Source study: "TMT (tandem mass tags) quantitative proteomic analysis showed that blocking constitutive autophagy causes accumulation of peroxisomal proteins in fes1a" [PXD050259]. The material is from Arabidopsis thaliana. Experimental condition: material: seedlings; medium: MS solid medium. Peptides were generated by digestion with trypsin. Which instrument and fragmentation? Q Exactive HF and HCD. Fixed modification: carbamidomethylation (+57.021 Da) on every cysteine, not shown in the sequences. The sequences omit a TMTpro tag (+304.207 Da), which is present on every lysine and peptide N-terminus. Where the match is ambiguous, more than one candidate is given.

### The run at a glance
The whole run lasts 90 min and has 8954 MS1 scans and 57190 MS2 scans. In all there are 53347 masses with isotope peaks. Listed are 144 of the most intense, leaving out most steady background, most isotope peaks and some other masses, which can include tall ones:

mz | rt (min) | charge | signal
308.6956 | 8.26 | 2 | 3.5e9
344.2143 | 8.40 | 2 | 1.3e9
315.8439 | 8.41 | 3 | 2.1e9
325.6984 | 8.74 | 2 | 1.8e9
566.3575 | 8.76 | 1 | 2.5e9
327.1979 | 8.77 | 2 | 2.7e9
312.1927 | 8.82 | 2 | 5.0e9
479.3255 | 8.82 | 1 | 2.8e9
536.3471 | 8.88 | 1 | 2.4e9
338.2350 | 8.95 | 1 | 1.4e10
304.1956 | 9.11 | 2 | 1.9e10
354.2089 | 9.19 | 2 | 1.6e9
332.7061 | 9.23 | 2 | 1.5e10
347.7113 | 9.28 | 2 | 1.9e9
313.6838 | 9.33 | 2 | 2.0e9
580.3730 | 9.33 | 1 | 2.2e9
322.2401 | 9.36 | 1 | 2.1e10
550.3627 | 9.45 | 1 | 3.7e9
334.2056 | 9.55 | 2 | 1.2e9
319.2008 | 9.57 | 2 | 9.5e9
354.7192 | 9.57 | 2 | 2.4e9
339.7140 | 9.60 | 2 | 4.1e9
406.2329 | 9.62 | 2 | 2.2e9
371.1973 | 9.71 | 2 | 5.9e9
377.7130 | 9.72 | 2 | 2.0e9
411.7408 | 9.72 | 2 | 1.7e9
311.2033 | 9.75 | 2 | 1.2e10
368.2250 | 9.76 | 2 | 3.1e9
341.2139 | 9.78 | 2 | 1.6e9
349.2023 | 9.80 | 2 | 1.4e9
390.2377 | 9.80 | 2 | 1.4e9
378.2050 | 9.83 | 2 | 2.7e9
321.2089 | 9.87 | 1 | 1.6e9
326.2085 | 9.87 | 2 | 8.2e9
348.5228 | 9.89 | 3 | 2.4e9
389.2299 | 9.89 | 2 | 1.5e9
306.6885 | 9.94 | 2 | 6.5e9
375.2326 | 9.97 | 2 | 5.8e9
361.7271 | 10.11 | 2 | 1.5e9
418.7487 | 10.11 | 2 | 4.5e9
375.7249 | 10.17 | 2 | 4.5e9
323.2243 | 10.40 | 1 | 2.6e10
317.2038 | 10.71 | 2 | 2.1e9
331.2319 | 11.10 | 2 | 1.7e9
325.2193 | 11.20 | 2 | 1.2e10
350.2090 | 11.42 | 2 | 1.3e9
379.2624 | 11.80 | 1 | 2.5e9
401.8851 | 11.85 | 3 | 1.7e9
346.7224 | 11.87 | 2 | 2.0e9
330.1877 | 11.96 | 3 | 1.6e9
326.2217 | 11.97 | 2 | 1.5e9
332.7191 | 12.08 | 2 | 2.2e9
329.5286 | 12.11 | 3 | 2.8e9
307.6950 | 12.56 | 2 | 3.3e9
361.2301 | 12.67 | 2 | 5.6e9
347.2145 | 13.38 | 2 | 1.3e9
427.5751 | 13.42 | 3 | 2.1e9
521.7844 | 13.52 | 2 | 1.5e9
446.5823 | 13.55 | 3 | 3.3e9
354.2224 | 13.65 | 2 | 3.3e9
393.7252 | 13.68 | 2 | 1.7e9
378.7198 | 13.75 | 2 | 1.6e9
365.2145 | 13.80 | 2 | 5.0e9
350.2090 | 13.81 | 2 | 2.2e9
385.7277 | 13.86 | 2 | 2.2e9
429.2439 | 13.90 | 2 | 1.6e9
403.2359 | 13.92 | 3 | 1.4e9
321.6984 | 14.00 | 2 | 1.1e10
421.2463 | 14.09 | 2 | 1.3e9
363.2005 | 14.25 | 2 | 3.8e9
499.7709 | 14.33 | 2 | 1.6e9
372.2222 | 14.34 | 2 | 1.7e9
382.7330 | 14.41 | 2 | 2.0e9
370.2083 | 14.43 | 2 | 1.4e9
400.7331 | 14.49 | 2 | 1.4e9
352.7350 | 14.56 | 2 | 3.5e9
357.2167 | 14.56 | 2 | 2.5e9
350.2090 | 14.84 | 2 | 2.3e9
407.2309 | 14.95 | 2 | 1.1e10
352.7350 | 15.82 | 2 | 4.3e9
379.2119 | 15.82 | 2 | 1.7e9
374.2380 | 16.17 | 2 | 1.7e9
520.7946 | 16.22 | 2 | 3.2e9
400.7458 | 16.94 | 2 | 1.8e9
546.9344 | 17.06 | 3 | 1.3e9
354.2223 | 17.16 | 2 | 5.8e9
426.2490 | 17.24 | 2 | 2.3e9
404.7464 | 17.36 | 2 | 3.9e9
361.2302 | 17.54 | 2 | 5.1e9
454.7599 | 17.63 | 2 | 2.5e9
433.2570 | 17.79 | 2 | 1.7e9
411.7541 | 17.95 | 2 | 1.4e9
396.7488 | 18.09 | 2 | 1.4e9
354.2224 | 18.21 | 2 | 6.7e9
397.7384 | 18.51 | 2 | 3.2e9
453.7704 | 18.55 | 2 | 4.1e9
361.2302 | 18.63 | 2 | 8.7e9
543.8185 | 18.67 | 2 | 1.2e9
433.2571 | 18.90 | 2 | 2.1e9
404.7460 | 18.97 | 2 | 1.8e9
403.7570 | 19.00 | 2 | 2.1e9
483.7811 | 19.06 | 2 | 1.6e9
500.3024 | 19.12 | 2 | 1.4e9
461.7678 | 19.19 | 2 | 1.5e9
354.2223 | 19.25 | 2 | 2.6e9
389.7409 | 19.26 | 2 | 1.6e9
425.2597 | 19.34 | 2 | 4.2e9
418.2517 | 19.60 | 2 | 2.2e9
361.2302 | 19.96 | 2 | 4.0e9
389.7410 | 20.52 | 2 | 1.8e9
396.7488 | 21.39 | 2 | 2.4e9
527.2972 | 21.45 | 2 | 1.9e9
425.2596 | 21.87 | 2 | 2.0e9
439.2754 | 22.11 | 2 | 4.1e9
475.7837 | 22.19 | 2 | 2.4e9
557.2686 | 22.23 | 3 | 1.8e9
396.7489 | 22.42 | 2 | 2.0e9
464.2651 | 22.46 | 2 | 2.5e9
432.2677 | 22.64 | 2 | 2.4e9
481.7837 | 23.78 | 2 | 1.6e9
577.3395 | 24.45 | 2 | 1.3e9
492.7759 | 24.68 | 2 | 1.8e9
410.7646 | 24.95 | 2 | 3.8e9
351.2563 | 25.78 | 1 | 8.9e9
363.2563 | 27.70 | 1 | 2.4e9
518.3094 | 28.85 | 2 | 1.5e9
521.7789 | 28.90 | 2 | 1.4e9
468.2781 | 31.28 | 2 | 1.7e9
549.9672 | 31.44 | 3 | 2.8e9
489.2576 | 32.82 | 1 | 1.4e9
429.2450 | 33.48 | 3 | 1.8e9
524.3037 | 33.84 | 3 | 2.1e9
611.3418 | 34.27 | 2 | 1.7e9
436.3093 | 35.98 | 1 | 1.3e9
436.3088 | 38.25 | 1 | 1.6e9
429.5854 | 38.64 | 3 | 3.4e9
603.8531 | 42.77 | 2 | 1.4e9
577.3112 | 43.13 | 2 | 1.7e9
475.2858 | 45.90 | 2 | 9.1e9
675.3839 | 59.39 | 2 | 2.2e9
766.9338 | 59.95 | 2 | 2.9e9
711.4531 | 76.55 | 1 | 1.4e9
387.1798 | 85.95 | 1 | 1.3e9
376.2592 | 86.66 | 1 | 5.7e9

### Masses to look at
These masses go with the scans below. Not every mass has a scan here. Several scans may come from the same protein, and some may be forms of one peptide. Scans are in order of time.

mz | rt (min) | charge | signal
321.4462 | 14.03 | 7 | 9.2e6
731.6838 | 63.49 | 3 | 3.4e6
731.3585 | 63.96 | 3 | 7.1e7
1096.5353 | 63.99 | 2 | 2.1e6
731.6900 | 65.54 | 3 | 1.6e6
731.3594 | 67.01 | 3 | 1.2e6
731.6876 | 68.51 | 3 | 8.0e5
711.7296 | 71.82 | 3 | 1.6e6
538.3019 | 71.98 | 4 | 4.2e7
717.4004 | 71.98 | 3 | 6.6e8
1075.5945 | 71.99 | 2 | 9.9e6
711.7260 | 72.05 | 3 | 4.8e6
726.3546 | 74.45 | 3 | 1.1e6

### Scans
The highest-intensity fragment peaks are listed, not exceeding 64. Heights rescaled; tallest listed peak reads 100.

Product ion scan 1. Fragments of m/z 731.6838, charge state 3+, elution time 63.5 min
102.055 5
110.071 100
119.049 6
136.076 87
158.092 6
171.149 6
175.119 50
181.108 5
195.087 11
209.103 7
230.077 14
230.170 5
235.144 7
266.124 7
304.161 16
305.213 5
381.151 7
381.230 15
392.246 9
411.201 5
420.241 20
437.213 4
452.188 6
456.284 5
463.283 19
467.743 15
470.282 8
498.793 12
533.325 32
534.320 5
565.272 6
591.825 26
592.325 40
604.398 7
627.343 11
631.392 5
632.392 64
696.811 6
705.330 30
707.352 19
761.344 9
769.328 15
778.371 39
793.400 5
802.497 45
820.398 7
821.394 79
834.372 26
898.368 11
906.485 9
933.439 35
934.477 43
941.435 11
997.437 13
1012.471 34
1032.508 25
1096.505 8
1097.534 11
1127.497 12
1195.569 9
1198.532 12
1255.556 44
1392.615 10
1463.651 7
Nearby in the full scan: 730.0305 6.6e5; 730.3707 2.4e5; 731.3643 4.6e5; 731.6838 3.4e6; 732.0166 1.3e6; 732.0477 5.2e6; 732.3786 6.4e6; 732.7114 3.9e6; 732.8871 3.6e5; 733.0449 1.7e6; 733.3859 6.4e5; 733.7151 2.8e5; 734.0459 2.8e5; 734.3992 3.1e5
Call: SAEN[Deamidated]NLYVVEGM[Oxidation]QFDR (fairly high, 95%)
Protein: Chaperonin 60 subunit beta 1, chloroplastic (CPN60B1, P21240) (or a close relative)
Assigned peaks:
- Imm-E, 102.055
- Imm-Y, 136.076
- y1-NH3, 158.092
- y1, 175.119
- tag ion, 305.213
- b1, 392.246
- y3, 437.213
- b2, 463.283
- y4, 565.272
- b3, 592.325
- y6-CH4SO, 705.330
- b4, 707.352
- y6, 769.328
- a5, 793.400
- b5, 821.394
- y7-CH4SO, 834.372
- y7, 898.368
- a6, 906.485
- y8-CH4SO, 933.439
- b6, 934.477
- y8, 997.437
- y9-CH4SO, 1032.508
- y9, 1096.505
- b7, 1097.534
- y10-CH4SO, 1195.569

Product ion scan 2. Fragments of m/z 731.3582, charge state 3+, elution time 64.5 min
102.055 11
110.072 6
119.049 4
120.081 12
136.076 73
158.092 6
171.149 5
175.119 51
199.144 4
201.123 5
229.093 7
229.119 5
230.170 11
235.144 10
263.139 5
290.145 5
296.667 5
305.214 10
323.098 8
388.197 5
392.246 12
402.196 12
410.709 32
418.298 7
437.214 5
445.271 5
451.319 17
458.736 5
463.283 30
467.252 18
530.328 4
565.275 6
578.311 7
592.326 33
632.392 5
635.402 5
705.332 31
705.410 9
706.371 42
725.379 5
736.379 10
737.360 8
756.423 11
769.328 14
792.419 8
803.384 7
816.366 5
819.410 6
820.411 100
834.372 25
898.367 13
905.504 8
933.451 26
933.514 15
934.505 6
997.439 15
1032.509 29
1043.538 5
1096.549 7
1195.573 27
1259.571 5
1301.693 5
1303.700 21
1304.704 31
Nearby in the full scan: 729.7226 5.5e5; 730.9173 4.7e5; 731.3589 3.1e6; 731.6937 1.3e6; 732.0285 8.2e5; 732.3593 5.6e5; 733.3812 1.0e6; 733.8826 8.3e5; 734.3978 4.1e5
Compared with scan 1, the neutral mass is about 0.98 Da lighter. The peaks in common include scan 1's b2, b3, y1, y3, y4, y6, y7 and y8. Shifted by that mass: scan 1's b4 to 706.371, b5 to 820.411, b7 to 1096.549.
Call: SAENNLYVVEGM[Oxidation]QFDR (high, 99%)
Protein: Chaperonin 60 subunit beta 1, chloroplastic (CPN60B1, P21240) (or a close relative)
Assigned peaks:
- Imm-E, 102.055
- Imm-F, 120.081
- Imm-Y, 136.076
- y1-NH3, 158.092
- internal-VV-CO, 171.149
- y1, 175.119
- internal-VV, 199.144
- internal-VE-CO, 201.123
- internal-NN, 229.093
- internal-VE, 229.119
- internal-YV-CO, 235.144
- internal-YV, 263.139
- y2, 290.145
- tag ion, 305.214
- b1, 392.246
- y3, 437.214
- b2-H2O, 445.271
- b2, 463.283
- y4, 565.275
- b3, 592.326
- y6-CH4SO, 705.332
- b4, 706.371
- y6, 769.328
- a5, 792.419
- b5-NH3, 803.384
- b5, 820.411
- y7-CH4SO, 834.372
- y7, 898.367
- y8, 997.439
- y9-CH4SO, 1032.509
- b7, 1096.549
- y10-CH4SO, 1195.573
- y10, 1259.571

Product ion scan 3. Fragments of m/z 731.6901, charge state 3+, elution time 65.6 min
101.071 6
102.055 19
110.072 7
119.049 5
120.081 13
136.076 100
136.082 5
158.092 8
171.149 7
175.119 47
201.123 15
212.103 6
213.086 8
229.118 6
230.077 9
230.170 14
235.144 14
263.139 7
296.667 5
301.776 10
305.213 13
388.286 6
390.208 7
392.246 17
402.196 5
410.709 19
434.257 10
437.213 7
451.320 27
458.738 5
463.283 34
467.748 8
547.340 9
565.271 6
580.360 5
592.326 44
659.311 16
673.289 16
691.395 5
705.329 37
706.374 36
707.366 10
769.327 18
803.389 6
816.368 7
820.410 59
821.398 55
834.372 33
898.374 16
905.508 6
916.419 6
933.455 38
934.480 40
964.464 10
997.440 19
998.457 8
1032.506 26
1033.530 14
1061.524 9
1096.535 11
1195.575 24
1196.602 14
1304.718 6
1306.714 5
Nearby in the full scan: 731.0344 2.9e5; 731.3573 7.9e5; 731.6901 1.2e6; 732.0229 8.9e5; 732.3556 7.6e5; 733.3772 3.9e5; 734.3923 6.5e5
Call: SAENN[Deamidated]LYVVEGM[Oxidation]QFDR (low, 40%); else SAEN[Deamidated]NLYVVEGM[Oxidation]QFDR (very low, 5%); else something unlisted (low, 55%)
The site of the modification is ambiguous.
Protein: Chaperonin 60 subunit beta 1, chloroplastic (CPN60B1, P21240) (or a close relative), if the peptide is right
Assigned peaks, assuming the first:
- Imm-Q, 101.071
- Imm-E, 102.055
- Imm-F, 120.081
- Imm-Y, 136.076
- y1-NH3, 158.092
- y1, 175.119
- internal-N[Deamidated]L-CO, 201.123
- internal-N[Deamidated]L, 229.118
- internal-NN[Deamidated], 230.077
- internal-YV-CO, 235.144
- internal-YV, 263.139
- tag ion, 305.213
- b1, 392.246
- y3, 437.213
- b2, 463.283
- y4, 565.271
- b3, 592.326
- y6-CH4SO, 705.329
- b4, 706.374
- y6, 769.327
- b5-H2O, 803.389
- b5, 821.398
- y7-CH4SO, 834.372
- y7, 898.374
- b6, 934.480
- y8, 997.440
- y9-CH4SO, 1032.506
- y10-CH4SO, 1195.575
- b8, 1196.602

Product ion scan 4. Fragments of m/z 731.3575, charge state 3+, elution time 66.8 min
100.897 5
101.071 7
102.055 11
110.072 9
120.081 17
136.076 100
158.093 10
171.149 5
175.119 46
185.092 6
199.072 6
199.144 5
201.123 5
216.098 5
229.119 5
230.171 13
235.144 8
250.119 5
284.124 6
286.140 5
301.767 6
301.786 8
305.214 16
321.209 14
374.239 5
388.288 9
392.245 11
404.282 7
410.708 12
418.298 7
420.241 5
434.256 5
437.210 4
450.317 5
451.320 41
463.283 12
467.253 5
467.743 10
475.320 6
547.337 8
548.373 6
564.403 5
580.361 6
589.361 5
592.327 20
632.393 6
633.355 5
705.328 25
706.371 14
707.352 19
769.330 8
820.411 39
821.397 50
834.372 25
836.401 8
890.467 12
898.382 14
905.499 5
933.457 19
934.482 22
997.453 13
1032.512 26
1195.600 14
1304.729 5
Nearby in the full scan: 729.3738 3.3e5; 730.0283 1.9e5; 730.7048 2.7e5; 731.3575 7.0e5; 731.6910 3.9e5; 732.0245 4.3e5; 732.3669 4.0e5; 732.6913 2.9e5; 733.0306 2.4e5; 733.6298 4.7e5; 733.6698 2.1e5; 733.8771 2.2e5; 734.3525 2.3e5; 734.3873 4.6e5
Same precursor as scan 2, but 2 min later. The peaks in common include scan 2's b3, b4, b5, y1, y3, y6, y7 and y8.
Call: SAENNLYVVEGM[Oxidation]QFDR (high, 99%)
Protein: Chaperonin 60 subunit beta 1, chloroplastic (CPN60B1, P21240) (or a close relative)
Assigned peaks:
- Imm-Q, 101.071
- Imm-E, 102.055
- Imm-F, 120.081
- Imm-Y, 136.076
- y1-NH3, 158.093
- y1, 175.119
- internal-VEG, 286.140
- tag ion, 305.214
- b1, 392.245
- y3, 437.210
- b2, 463.283
- b3, 592.327
- y6-CH4SO, 705.328
- b4, 706.371
- y6, 769.330
- b5, 820.411
- y7-CH4SO, 834.372
- y7, 898.382
- y8, 997.453
- y9-CH4SO, 1032.512

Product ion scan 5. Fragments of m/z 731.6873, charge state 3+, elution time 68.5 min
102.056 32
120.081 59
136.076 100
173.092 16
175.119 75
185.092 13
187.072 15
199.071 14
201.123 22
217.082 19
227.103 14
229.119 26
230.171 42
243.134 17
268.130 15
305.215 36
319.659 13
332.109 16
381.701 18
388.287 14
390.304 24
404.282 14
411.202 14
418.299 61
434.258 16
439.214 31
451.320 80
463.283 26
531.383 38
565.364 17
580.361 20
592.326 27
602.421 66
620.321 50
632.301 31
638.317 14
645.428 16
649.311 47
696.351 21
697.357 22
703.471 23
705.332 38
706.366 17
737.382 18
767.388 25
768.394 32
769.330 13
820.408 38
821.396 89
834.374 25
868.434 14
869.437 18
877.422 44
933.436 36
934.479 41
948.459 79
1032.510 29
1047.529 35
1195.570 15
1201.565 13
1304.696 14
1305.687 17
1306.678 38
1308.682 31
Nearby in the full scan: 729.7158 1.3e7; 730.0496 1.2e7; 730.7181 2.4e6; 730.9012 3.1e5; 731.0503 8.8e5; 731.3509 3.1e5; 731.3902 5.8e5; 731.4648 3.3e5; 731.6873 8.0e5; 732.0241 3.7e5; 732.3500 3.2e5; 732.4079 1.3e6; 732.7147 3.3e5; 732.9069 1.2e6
The same precursor as scan 1, but 5 min later. A modification may sit on another residue here, which would move the fragments between the two sites. Recurring here: scan 1's b2, b3, b5, b6, y1 and y6.
Call: SAENN[Deamidated]LYVVEGM[Oxidation]QFDR (medium, 75%); else something unlisted (very low, 25%)
Protein: Chaperonin 60 subunit beta 1, chloroplastic (CPN60B1, P21240) (or a close relative), if the peptide is right
Assigned peaks:
- Imm-E, 102.056
- Imm-F, 120.081
- Imm-Y, 136.076
- y1, 175.119
- tag ion, 305.215
- b2, 463.283
- b3, 592.326
- y6-CH4SO, 705.332
- b4, 706.366
- y6, 769.330
- b5, 821.396
- y7-CH4SO, 834.374
- y8-CH4SO, 933.436
- b6, 934.479
- y9-CH4SO, 1032.510
- y10-CH4SO, 1195.570

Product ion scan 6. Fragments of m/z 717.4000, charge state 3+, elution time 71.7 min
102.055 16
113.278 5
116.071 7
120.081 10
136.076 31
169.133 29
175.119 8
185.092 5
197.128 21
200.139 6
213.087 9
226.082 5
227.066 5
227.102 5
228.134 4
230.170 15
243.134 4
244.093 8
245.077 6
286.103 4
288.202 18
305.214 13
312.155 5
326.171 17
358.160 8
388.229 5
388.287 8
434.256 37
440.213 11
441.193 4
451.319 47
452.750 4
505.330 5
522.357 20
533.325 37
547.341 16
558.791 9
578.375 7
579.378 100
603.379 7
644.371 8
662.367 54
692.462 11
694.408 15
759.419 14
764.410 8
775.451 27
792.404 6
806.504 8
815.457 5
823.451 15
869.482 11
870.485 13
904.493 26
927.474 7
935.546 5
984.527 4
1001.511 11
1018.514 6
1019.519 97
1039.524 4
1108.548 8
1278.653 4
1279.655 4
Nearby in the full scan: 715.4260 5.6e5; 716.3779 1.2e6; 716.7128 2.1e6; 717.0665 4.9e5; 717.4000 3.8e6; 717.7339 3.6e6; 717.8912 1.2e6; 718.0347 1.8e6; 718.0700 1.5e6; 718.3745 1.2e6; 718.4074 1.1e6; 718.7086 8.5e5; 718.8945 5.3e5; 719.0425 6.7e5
Call: EVELEDPVENIGAK (high, 99%)
Protein: Chaperonin 60 subunit beta 1, chloroplastic (CPN60B1, P21240) (or a close relative)
Assigned peaks:
- Imm-E, 102.055
- internal-PV-CO, 169.133
- internal-DP-CO, 185.092
- internal-PV, 197.128
- internal-NI-CO, 200.139
- internal-DP, 213.087
- internal-EN-H2O, 226.082
- internal-ED-H2O, 227.066
- internal-NI, 228.134
- internal-EL, 243.134
- internal-EN, 244.093
- internal-ED, 245.077
- tag ion, 305.214
- internal-DPV, 312.155
- internal-PVE, 326.171
- internal-LED, 358.160
- b1, 434.256
- internal-PVEN, 440.213
- y1, 451.319
- a2, 505.330
- y2, 522.357
- b2, 533.325
- y3, 579.378
- b3, 662.367
- y4, 692.462
- b4, 775.451
- y5, 806.504
- b5, 904.493
- y6, 935.546
- b6-H2O, 1001.511
- b6, 1019.519

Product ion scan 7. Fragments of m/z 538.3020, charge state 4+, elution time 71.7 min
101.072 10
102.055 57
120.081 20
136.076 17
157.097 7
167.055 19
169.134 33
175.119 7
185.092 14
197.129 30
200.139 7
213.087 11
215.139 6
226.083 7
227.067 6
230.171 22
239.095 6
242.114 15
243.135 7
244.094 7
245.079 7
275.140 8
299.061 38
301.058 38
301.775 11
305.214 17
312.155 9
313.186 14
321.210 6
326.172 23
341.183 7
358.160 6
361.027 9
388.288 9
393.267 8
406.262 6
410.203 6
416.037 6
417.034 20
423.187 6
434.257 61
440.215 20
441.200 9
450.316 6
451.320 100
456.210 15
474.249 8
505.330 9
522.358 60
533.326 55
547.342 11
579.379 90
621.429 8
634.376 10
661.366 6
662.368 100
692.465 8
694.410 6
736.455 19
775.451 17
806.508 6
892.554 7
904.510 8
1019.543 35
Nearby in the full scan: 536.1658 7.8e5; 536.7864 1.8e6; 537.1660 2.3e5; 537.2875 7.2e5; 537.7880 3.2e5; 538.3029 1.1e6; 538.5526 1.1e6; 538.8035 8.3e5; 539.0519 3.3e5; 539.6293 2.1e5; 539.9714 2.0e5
Same neutral mass as scan 6, at another charge and at about the same time. Shared peaks include scan 6's b2, b3, b4, y1, y2, y3, y4 and y5.
Call: EVELEDPVENIGAK (high, 99%)
Protein: Chaperonin 60 subunit beta 1, chloroplastic (CPN60B1, P21240) (or a close relative)
Assigned peaks:
- Imm-E, 102.055
- internal-PV-CO, 169.134
- internal-DP-CO, 185.092
- internal-PV, 197.129
- internal-DP, 213.087
- internal-EL-CO, 215.139
- internal-EN-H2O, 226.083
- internal-ED-H2O, 227.067
- internal-EL, 243.135
- internal-EN, 244.094
- internal-ED, 245.079
- tag ion, 305.214
- internal-DPV, 312.155
- internal-PVE, 326.172
- internal-LED, 358.160
- a1, 406.262
- b1, 434.257
- internal-PVEN, 440.215
- internal-EDPV, 441.200
- y1, 451.320
- a2, 505.330
- y2, 522.358
- b2, 533.326
- y3, 579.379
- a3, 634.376
- b3, 662.368
- y4, 692.465
- b4, 775.451
- y5, 806.508

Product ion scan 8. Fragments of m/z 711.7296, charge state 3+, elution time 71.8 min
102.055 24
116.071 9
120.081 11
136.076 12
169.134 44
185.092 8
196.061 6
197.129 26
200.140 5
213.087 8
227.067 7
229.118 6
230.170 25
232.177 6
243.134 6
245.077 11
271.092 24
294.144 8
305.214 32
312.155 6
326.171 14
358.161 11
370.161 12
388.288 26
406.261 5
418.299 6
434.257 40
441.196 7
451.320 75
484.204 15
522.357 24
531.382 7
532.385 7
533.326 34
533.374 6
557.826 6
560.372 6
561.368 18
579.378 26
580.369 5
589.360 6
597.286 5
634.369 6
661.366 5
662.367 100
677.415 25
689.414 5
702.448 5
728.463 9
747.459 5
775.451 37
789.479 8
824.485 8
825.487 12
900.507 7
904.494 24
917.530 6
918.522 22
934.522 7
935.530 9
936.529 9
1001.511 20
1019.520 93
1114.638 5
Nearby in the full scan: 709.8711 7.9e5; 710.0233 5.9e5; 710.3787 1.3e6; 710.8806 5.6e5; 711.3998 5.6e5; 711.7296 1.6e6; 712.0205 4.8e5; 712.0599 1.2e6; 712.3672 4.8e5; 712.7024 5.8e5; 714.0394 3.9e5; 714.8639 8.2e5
Call: EVELEDPVEN[Ammonia-loss]IGAK (low, 40%); else something unlisted (low, 60%)
Protein: Chaperonin 60 subunit beta 1, chloroplastic (CPN60B1, P21240) (or a close relative), if the peptide is right
Assigned peaks:
- Imm-E, 102.055
- internal-PV-CO, 169.134
- internal-DP-CO, 185.092
- internal-PV, 197.129
- internal-DP, 213.087
- internal-EN[Ammonia-loss], 227.067
- internal-VE, 229.118
- internal-EL, 243.134
- internal-ED, 245.077
- tag ion, 305.214
- internal-DPV, 312.155
- internal-PVE, 326.171
- internal-LED, 358.161
- a1, 406.261
- b1, 434.257
- internal-EDPV, 441.196
- y1, 451.320
- y2, 522.357
- b2, 533.326
- y8++, 557.826
- y3-H2O, 561.368
- y3, 579.378
- a3, 634.369
- b3, 662.367
- a4, 747.459
- b4, 775.451
- y5, 789.479
- y6-H2O, 900.507
- b5, 904.494
- y6, 918.522
- b6-H2O, 1001.511
- b6, 1019.520
- y8, 1114.638

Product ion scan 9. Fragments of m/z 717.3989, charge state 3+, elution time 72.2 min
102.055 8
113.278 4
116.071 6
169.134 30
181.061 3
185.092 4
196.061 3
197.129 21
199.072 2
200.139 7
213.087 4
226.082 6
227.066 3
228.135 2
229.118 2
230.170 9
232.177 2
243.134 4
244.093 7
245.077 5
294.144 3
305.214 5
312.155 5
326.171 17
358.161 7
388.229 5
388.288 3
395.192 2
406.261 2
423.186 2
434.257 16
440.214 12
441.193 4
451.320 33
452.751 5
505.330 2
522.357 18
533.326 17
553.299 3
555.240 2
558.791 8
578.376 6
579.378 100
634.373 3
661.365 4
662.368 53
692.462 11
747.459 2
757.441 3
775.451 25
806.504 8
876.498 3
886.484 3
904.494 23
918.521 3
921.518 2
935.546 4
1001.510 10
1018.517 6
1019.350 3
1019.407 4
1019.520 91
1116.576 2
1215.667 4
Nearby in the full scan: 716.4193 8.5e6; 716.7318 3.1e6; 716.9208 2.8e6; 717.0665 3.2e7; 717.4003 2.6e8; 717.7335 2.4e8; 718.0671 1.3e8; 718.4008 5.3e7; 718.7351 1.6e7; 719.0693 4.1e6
The same precursor as scan 6. Shared peaks include that scan's b5, b6, y1, y2, y3, y4, y5 and y6.
Call: EVELEDPVENIGAK (high, 99%)
Protein: Chaperonin 60 subunit beta 1, chloroplastic (CPN60B1, P21240) (or a close relative)
Assigned peaks:
- Imm-E, 102.055
- internal-PV-CO, 169.134
- internal-DP-CO, 185.092
- internal-PV, 197.129
- internal-NI-CO, 200.139
- internal-DP, 213.087
- internal-EN-H2O, 226.082
- internal-ED-H2O, 227.066
- internal-NI, 228.135
- internal-VE, 229.118
- internal-EL, 243.134
- internal-EN, 244.093
- internal-ED, 245.077
- tag ion, 305.214
- internal-DPV, 312.155
- internal-PVE, 326.171
- internal-LED, 358.161
- a1, 406.261
- b1, 434.257
- internal-PVEN, 440.214
- y1, 451.320
- a2, 505.330
- y2, 522.357
- b2, 533.326
- internal-PVENI, 553.299
- y3, 579.378
- a3, 634.373
- b3, 662.368
- y4, 692.462
- a4, 747.459
- b4-H2O, 757.441
- b4, 775.451
- y5, 806.504
- a5, 876.498
- b5-H2O, 886.484
- b5, 904.494
- y6-NH3, 918.521
- y6, 935.546
- b6-H2O, 1001.510
- b6, 1019.520
- b7, 1116.576

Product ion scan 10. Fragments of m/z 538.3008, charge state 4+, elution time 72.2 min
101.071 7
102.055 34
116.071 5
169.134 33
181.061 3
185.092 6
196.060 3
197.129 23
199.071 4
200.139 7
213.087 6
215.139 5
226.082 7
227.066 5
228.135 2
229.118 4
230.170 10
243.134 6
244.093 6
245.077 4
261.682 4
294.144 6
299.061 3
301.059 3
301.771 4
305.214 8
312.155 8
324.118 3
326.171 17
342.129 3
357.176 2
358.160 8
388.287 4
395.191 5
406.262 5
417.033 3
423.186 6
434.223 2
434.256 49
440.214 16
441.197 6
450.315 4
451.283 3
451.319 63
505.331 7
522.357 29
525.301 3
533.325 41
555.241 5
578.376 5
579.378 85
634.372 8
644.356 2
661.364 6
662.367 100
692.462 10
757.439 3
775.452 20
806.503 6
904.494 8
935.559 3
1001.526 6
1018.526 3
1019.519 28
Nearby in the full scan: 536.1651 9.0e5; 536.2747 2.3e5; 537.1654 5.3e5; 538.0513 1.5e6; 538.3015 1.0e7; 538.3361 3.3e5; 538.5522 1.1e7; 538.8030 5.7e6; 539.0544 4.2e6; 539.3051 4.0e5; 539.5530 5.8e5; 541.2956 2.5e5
Same neutral mass as scan 9, in a different charge state and at about the same time. Recurring here: that scan's b4, b5, b6, y1, y2, y3, y4 and y5.
Call: EVELEDPVENIGAK (high, 99%)
Protein: Chaperonin 60 subunit beta 1, chloroplastic (CPN60B1, P21240) (or a close relative)
Assigned peaks:
- Imm-E, 102.055
- internal-PV-CO, 169.134
- internal-DP-CO, 185.092
- internal-PV, 197.129
- internal-NI-CO, 200.139
- internal-DP, 213.087
- internal-EL-CO, 215.139
- internal-EN-H2O, 226.082
- internal-ED-H2O, 227.066
- internal-NI, 228.135
- internal-VE, 229.118
- internal-EL, 243.134
- internal-EN, 244.093
- internal-ED, 245.077
- y2++, 261.682
- tag ion, 305.214
- internal-DPV, 312.155
- internal-EDP-H2O, 324.118
- internal-PVE, 326.171
- internal-EDP, 342.129
- internal-ENI, 357.176
- internal-LED, 358.160
- a1, 406.262
- b1, 434.256
- internal-PVEN, 440.214
- internal-EDPV, 441.197
- y1, 451.319
- a2, 505.331
- y2, 522.357
- b2, 533.325
- y3, 579.378
- a3, 634.372
- b3-H2O, 644.356
- b3, 662.367
- y4, 692.462
- b4-H2O, 757.439
- b4, 775.452
- y5, 806.503
- b5, 904.494
- b6, 1019.519

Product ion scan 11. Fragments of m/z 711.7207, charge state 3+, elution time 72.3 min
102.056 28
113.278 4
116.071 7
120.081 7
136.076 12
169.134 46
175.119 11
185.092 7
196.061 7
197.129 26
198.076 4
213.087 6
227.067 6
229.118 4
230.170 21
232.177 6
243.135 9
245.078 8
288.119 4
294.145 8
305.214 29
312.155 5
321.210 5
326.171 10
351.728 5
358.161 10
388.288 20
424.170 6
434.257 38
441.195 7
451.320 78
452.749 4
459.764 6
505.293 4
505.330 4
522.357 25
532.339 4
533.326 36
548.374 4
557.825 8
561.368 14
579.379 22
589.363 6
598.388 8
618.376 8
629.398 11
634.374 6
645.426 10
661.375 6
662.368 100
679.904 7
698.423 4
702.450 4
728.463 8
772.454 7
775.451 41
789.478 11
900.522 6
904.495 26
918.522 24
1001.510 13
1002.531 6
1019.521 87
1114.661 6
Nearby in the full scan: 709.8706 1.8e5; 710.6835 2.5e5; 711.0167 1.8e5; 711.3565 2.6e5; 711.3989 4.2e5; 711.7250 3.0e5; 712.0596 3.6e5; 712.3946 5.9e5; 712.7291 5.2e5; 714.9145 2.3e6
Compared with scan 10, the neutral mass is about 17.03 Da lighter. Shared peaks include scan 10's b2, b3, b4, b5, b6, y1, y2 and y3. Shifted by that mass: scan 10's y5 to 789.478.
Call: EVELEDPVEN[Ammonia-loss]IGAK (medium, 75%); else something unlisted (very low, 25%)
Protein: Chaperonin 60 subunit beta 1, chloroplastic (CPN60B1, P21240) (or a close relative), if the peptide is right
Assigned peaks:
- Imm-E, 102.056
- internal-PV-CO, 169.134
- internal-DP-CO, 185.092
- internal-PV, 197.129
- internal-DP, 213.087
- internal-EN[Ammonia-loss], 227.067
- internal-VE, 229.118
- internal-EL, 243.135
- internal-ED, 245.078
- tag ion, 305.214
- internal-DPV, 312.155
- internal-PVE, 326.171
- internal-LED, 358.161
- b1, 434.257
- internal-EDPV, 441.195
- y1, 451.320
- y6++, 459.764
- a2, 505.330
- y2, 522.357
- b2, 533.326
- y8++, 557.825
- y3-H2O, 561.368
- y3, 579.379
- a3, 634.374
- b3, 662.368
- y5-NH3, 772.454
- b4, 775.451
- y5, 789.478
- b5, 904.495
- y6, 918.522
- b6-H2O, 1001.510
- b6, 1019.521

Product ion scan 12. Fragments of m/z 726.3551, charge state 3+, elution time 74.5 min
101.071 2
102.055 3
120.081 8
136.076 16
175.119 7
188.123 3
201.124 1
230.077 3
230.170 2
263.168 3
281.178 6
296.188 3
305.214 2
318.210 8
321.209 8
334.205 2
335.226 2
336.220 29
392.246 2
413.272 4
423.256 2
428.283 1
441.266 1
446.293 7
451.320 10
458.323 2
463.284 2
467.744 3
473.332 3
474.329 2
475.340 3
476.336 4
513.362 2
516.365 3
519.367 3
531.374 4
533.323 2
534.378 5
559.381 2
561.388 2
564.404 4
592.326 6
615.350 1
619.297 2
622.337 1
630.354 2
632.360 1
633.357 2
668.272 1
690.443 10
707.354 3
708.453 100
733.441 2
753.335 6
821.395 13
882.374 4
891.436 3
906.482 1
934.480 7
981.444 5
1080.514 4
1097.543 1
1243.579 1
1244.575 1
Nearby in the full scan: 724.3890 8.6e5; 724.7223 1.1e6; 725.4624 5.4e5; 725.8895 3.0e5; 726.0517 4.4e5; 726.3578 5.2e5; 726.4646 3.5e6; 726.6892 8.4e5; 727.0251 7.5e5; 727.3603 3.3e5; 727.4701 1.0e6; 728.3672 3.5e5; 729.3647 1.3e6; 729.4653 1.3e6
Against scan 1, this peptide measures about 15.99 Da lighter. Shared peaks include scan 1's b1, b2, b3, b4, b5, b6, b7 and y1. Moved by the same mass: scan 1's y6 to 753.335, y7 to 882.374, y8 to 981.444, y9 to 1080.514.
Call: SAEN[Deamidated]NLYVVEGMQFDR (fairly high, 90%); else SAENN[Deamidated]LYVVEGMQFDR (very low, 5%)
The site of the modification is ambiguous.
Protein: Chaperonin 60 subunit beta 1, chloroplastic (CPN60B1, P21240) (or a close relative)
Assigned peaks, assuming the first:
- Imm-Q, 101.071
- Imm-E, 102.055
- Imm-F, 120.081
- Imm-Y, 136.076
- y1, 175.119
- tag ion, 305.214
- b1, 392.246
- b2, 463.284
- b3, 592.326
- b4, 707.354
- y6, 753.335
- b5, 821.395
- y7, 882.374
- a6, 906.482
- b6, 934.480
- y8, 981.444
- y9, 1080.514
- b7, 1097.543
- y10, 1243.579
- y10 M+1, 1244.575

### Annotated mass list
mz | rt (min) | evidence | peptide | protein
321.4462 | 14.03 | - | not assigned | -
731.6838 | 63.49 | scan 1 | SAEN[Deamidated]NLYVVEGM[Oxidation]QFDR | CPN60B1 (or a close relative)
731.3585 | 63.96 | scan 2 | SAENNLYVVEGM[Oxidation]QFDR | CPN60B1 (or a close relative)
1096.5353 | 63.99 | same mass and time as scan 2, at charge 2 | SAENNLYVVEGM[Oxidation]QFDR | CPN60B1 (or a close relative)
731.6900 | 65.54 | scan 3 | SAENN[Deamidated]LYVVEGM[Oxidation]QFDR (only a guess) | CPN60B1 (or a close relative), if the peptide is right
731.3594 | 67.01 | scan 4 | SAENNLYVVEGM[Oxidation]QFDR | CPN60B1 (or a close relative)
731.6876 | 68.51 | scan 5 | SAENN[Deamidated]LYVVEGM[Oxidation]QFDR (uncertain) | CPN60B1 (or a close relative), if the peptide is right
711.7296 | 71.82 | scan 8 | EVELEDPVEN[Ammonia-loss]IGAK (only a guess) | CPN60B1 (or a close relative), if the peptide is right
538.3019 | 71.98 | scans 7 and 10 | EVELEDPVENIGAK | CPN60B1 (or a close relative)
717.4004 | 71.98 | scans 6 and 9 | EVELEDPVENIGAK | CPN60B1 (or a close relative)
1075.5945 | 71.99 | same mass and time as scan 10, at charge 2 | EVELEDPVENIGAK | CPN60B1 (or a close relative)
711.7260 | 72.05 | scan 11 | EVELEDPVEN[Ammonia-loss]IGAK (uncertain) | CPN60B1 (or a close relative), if the peptide is right
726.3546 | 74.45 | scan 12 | SAEN[Deamidated]NLYVVEGMQFDR (site uncertain) | CPN60B1 (or a close relative)

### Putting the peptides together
- Scans 1, 2, 4, 6, 7, 9, 10 and 12: 2 peptides of Chaperonin 60 subunit beta 1, chloroplastic (CPN60B1, P21240). These scans cover residues 114-127 and 236-251 of its 600 residues. Each could also come from a close relative. Scans 3, 5, 8 and 11 may belong here too.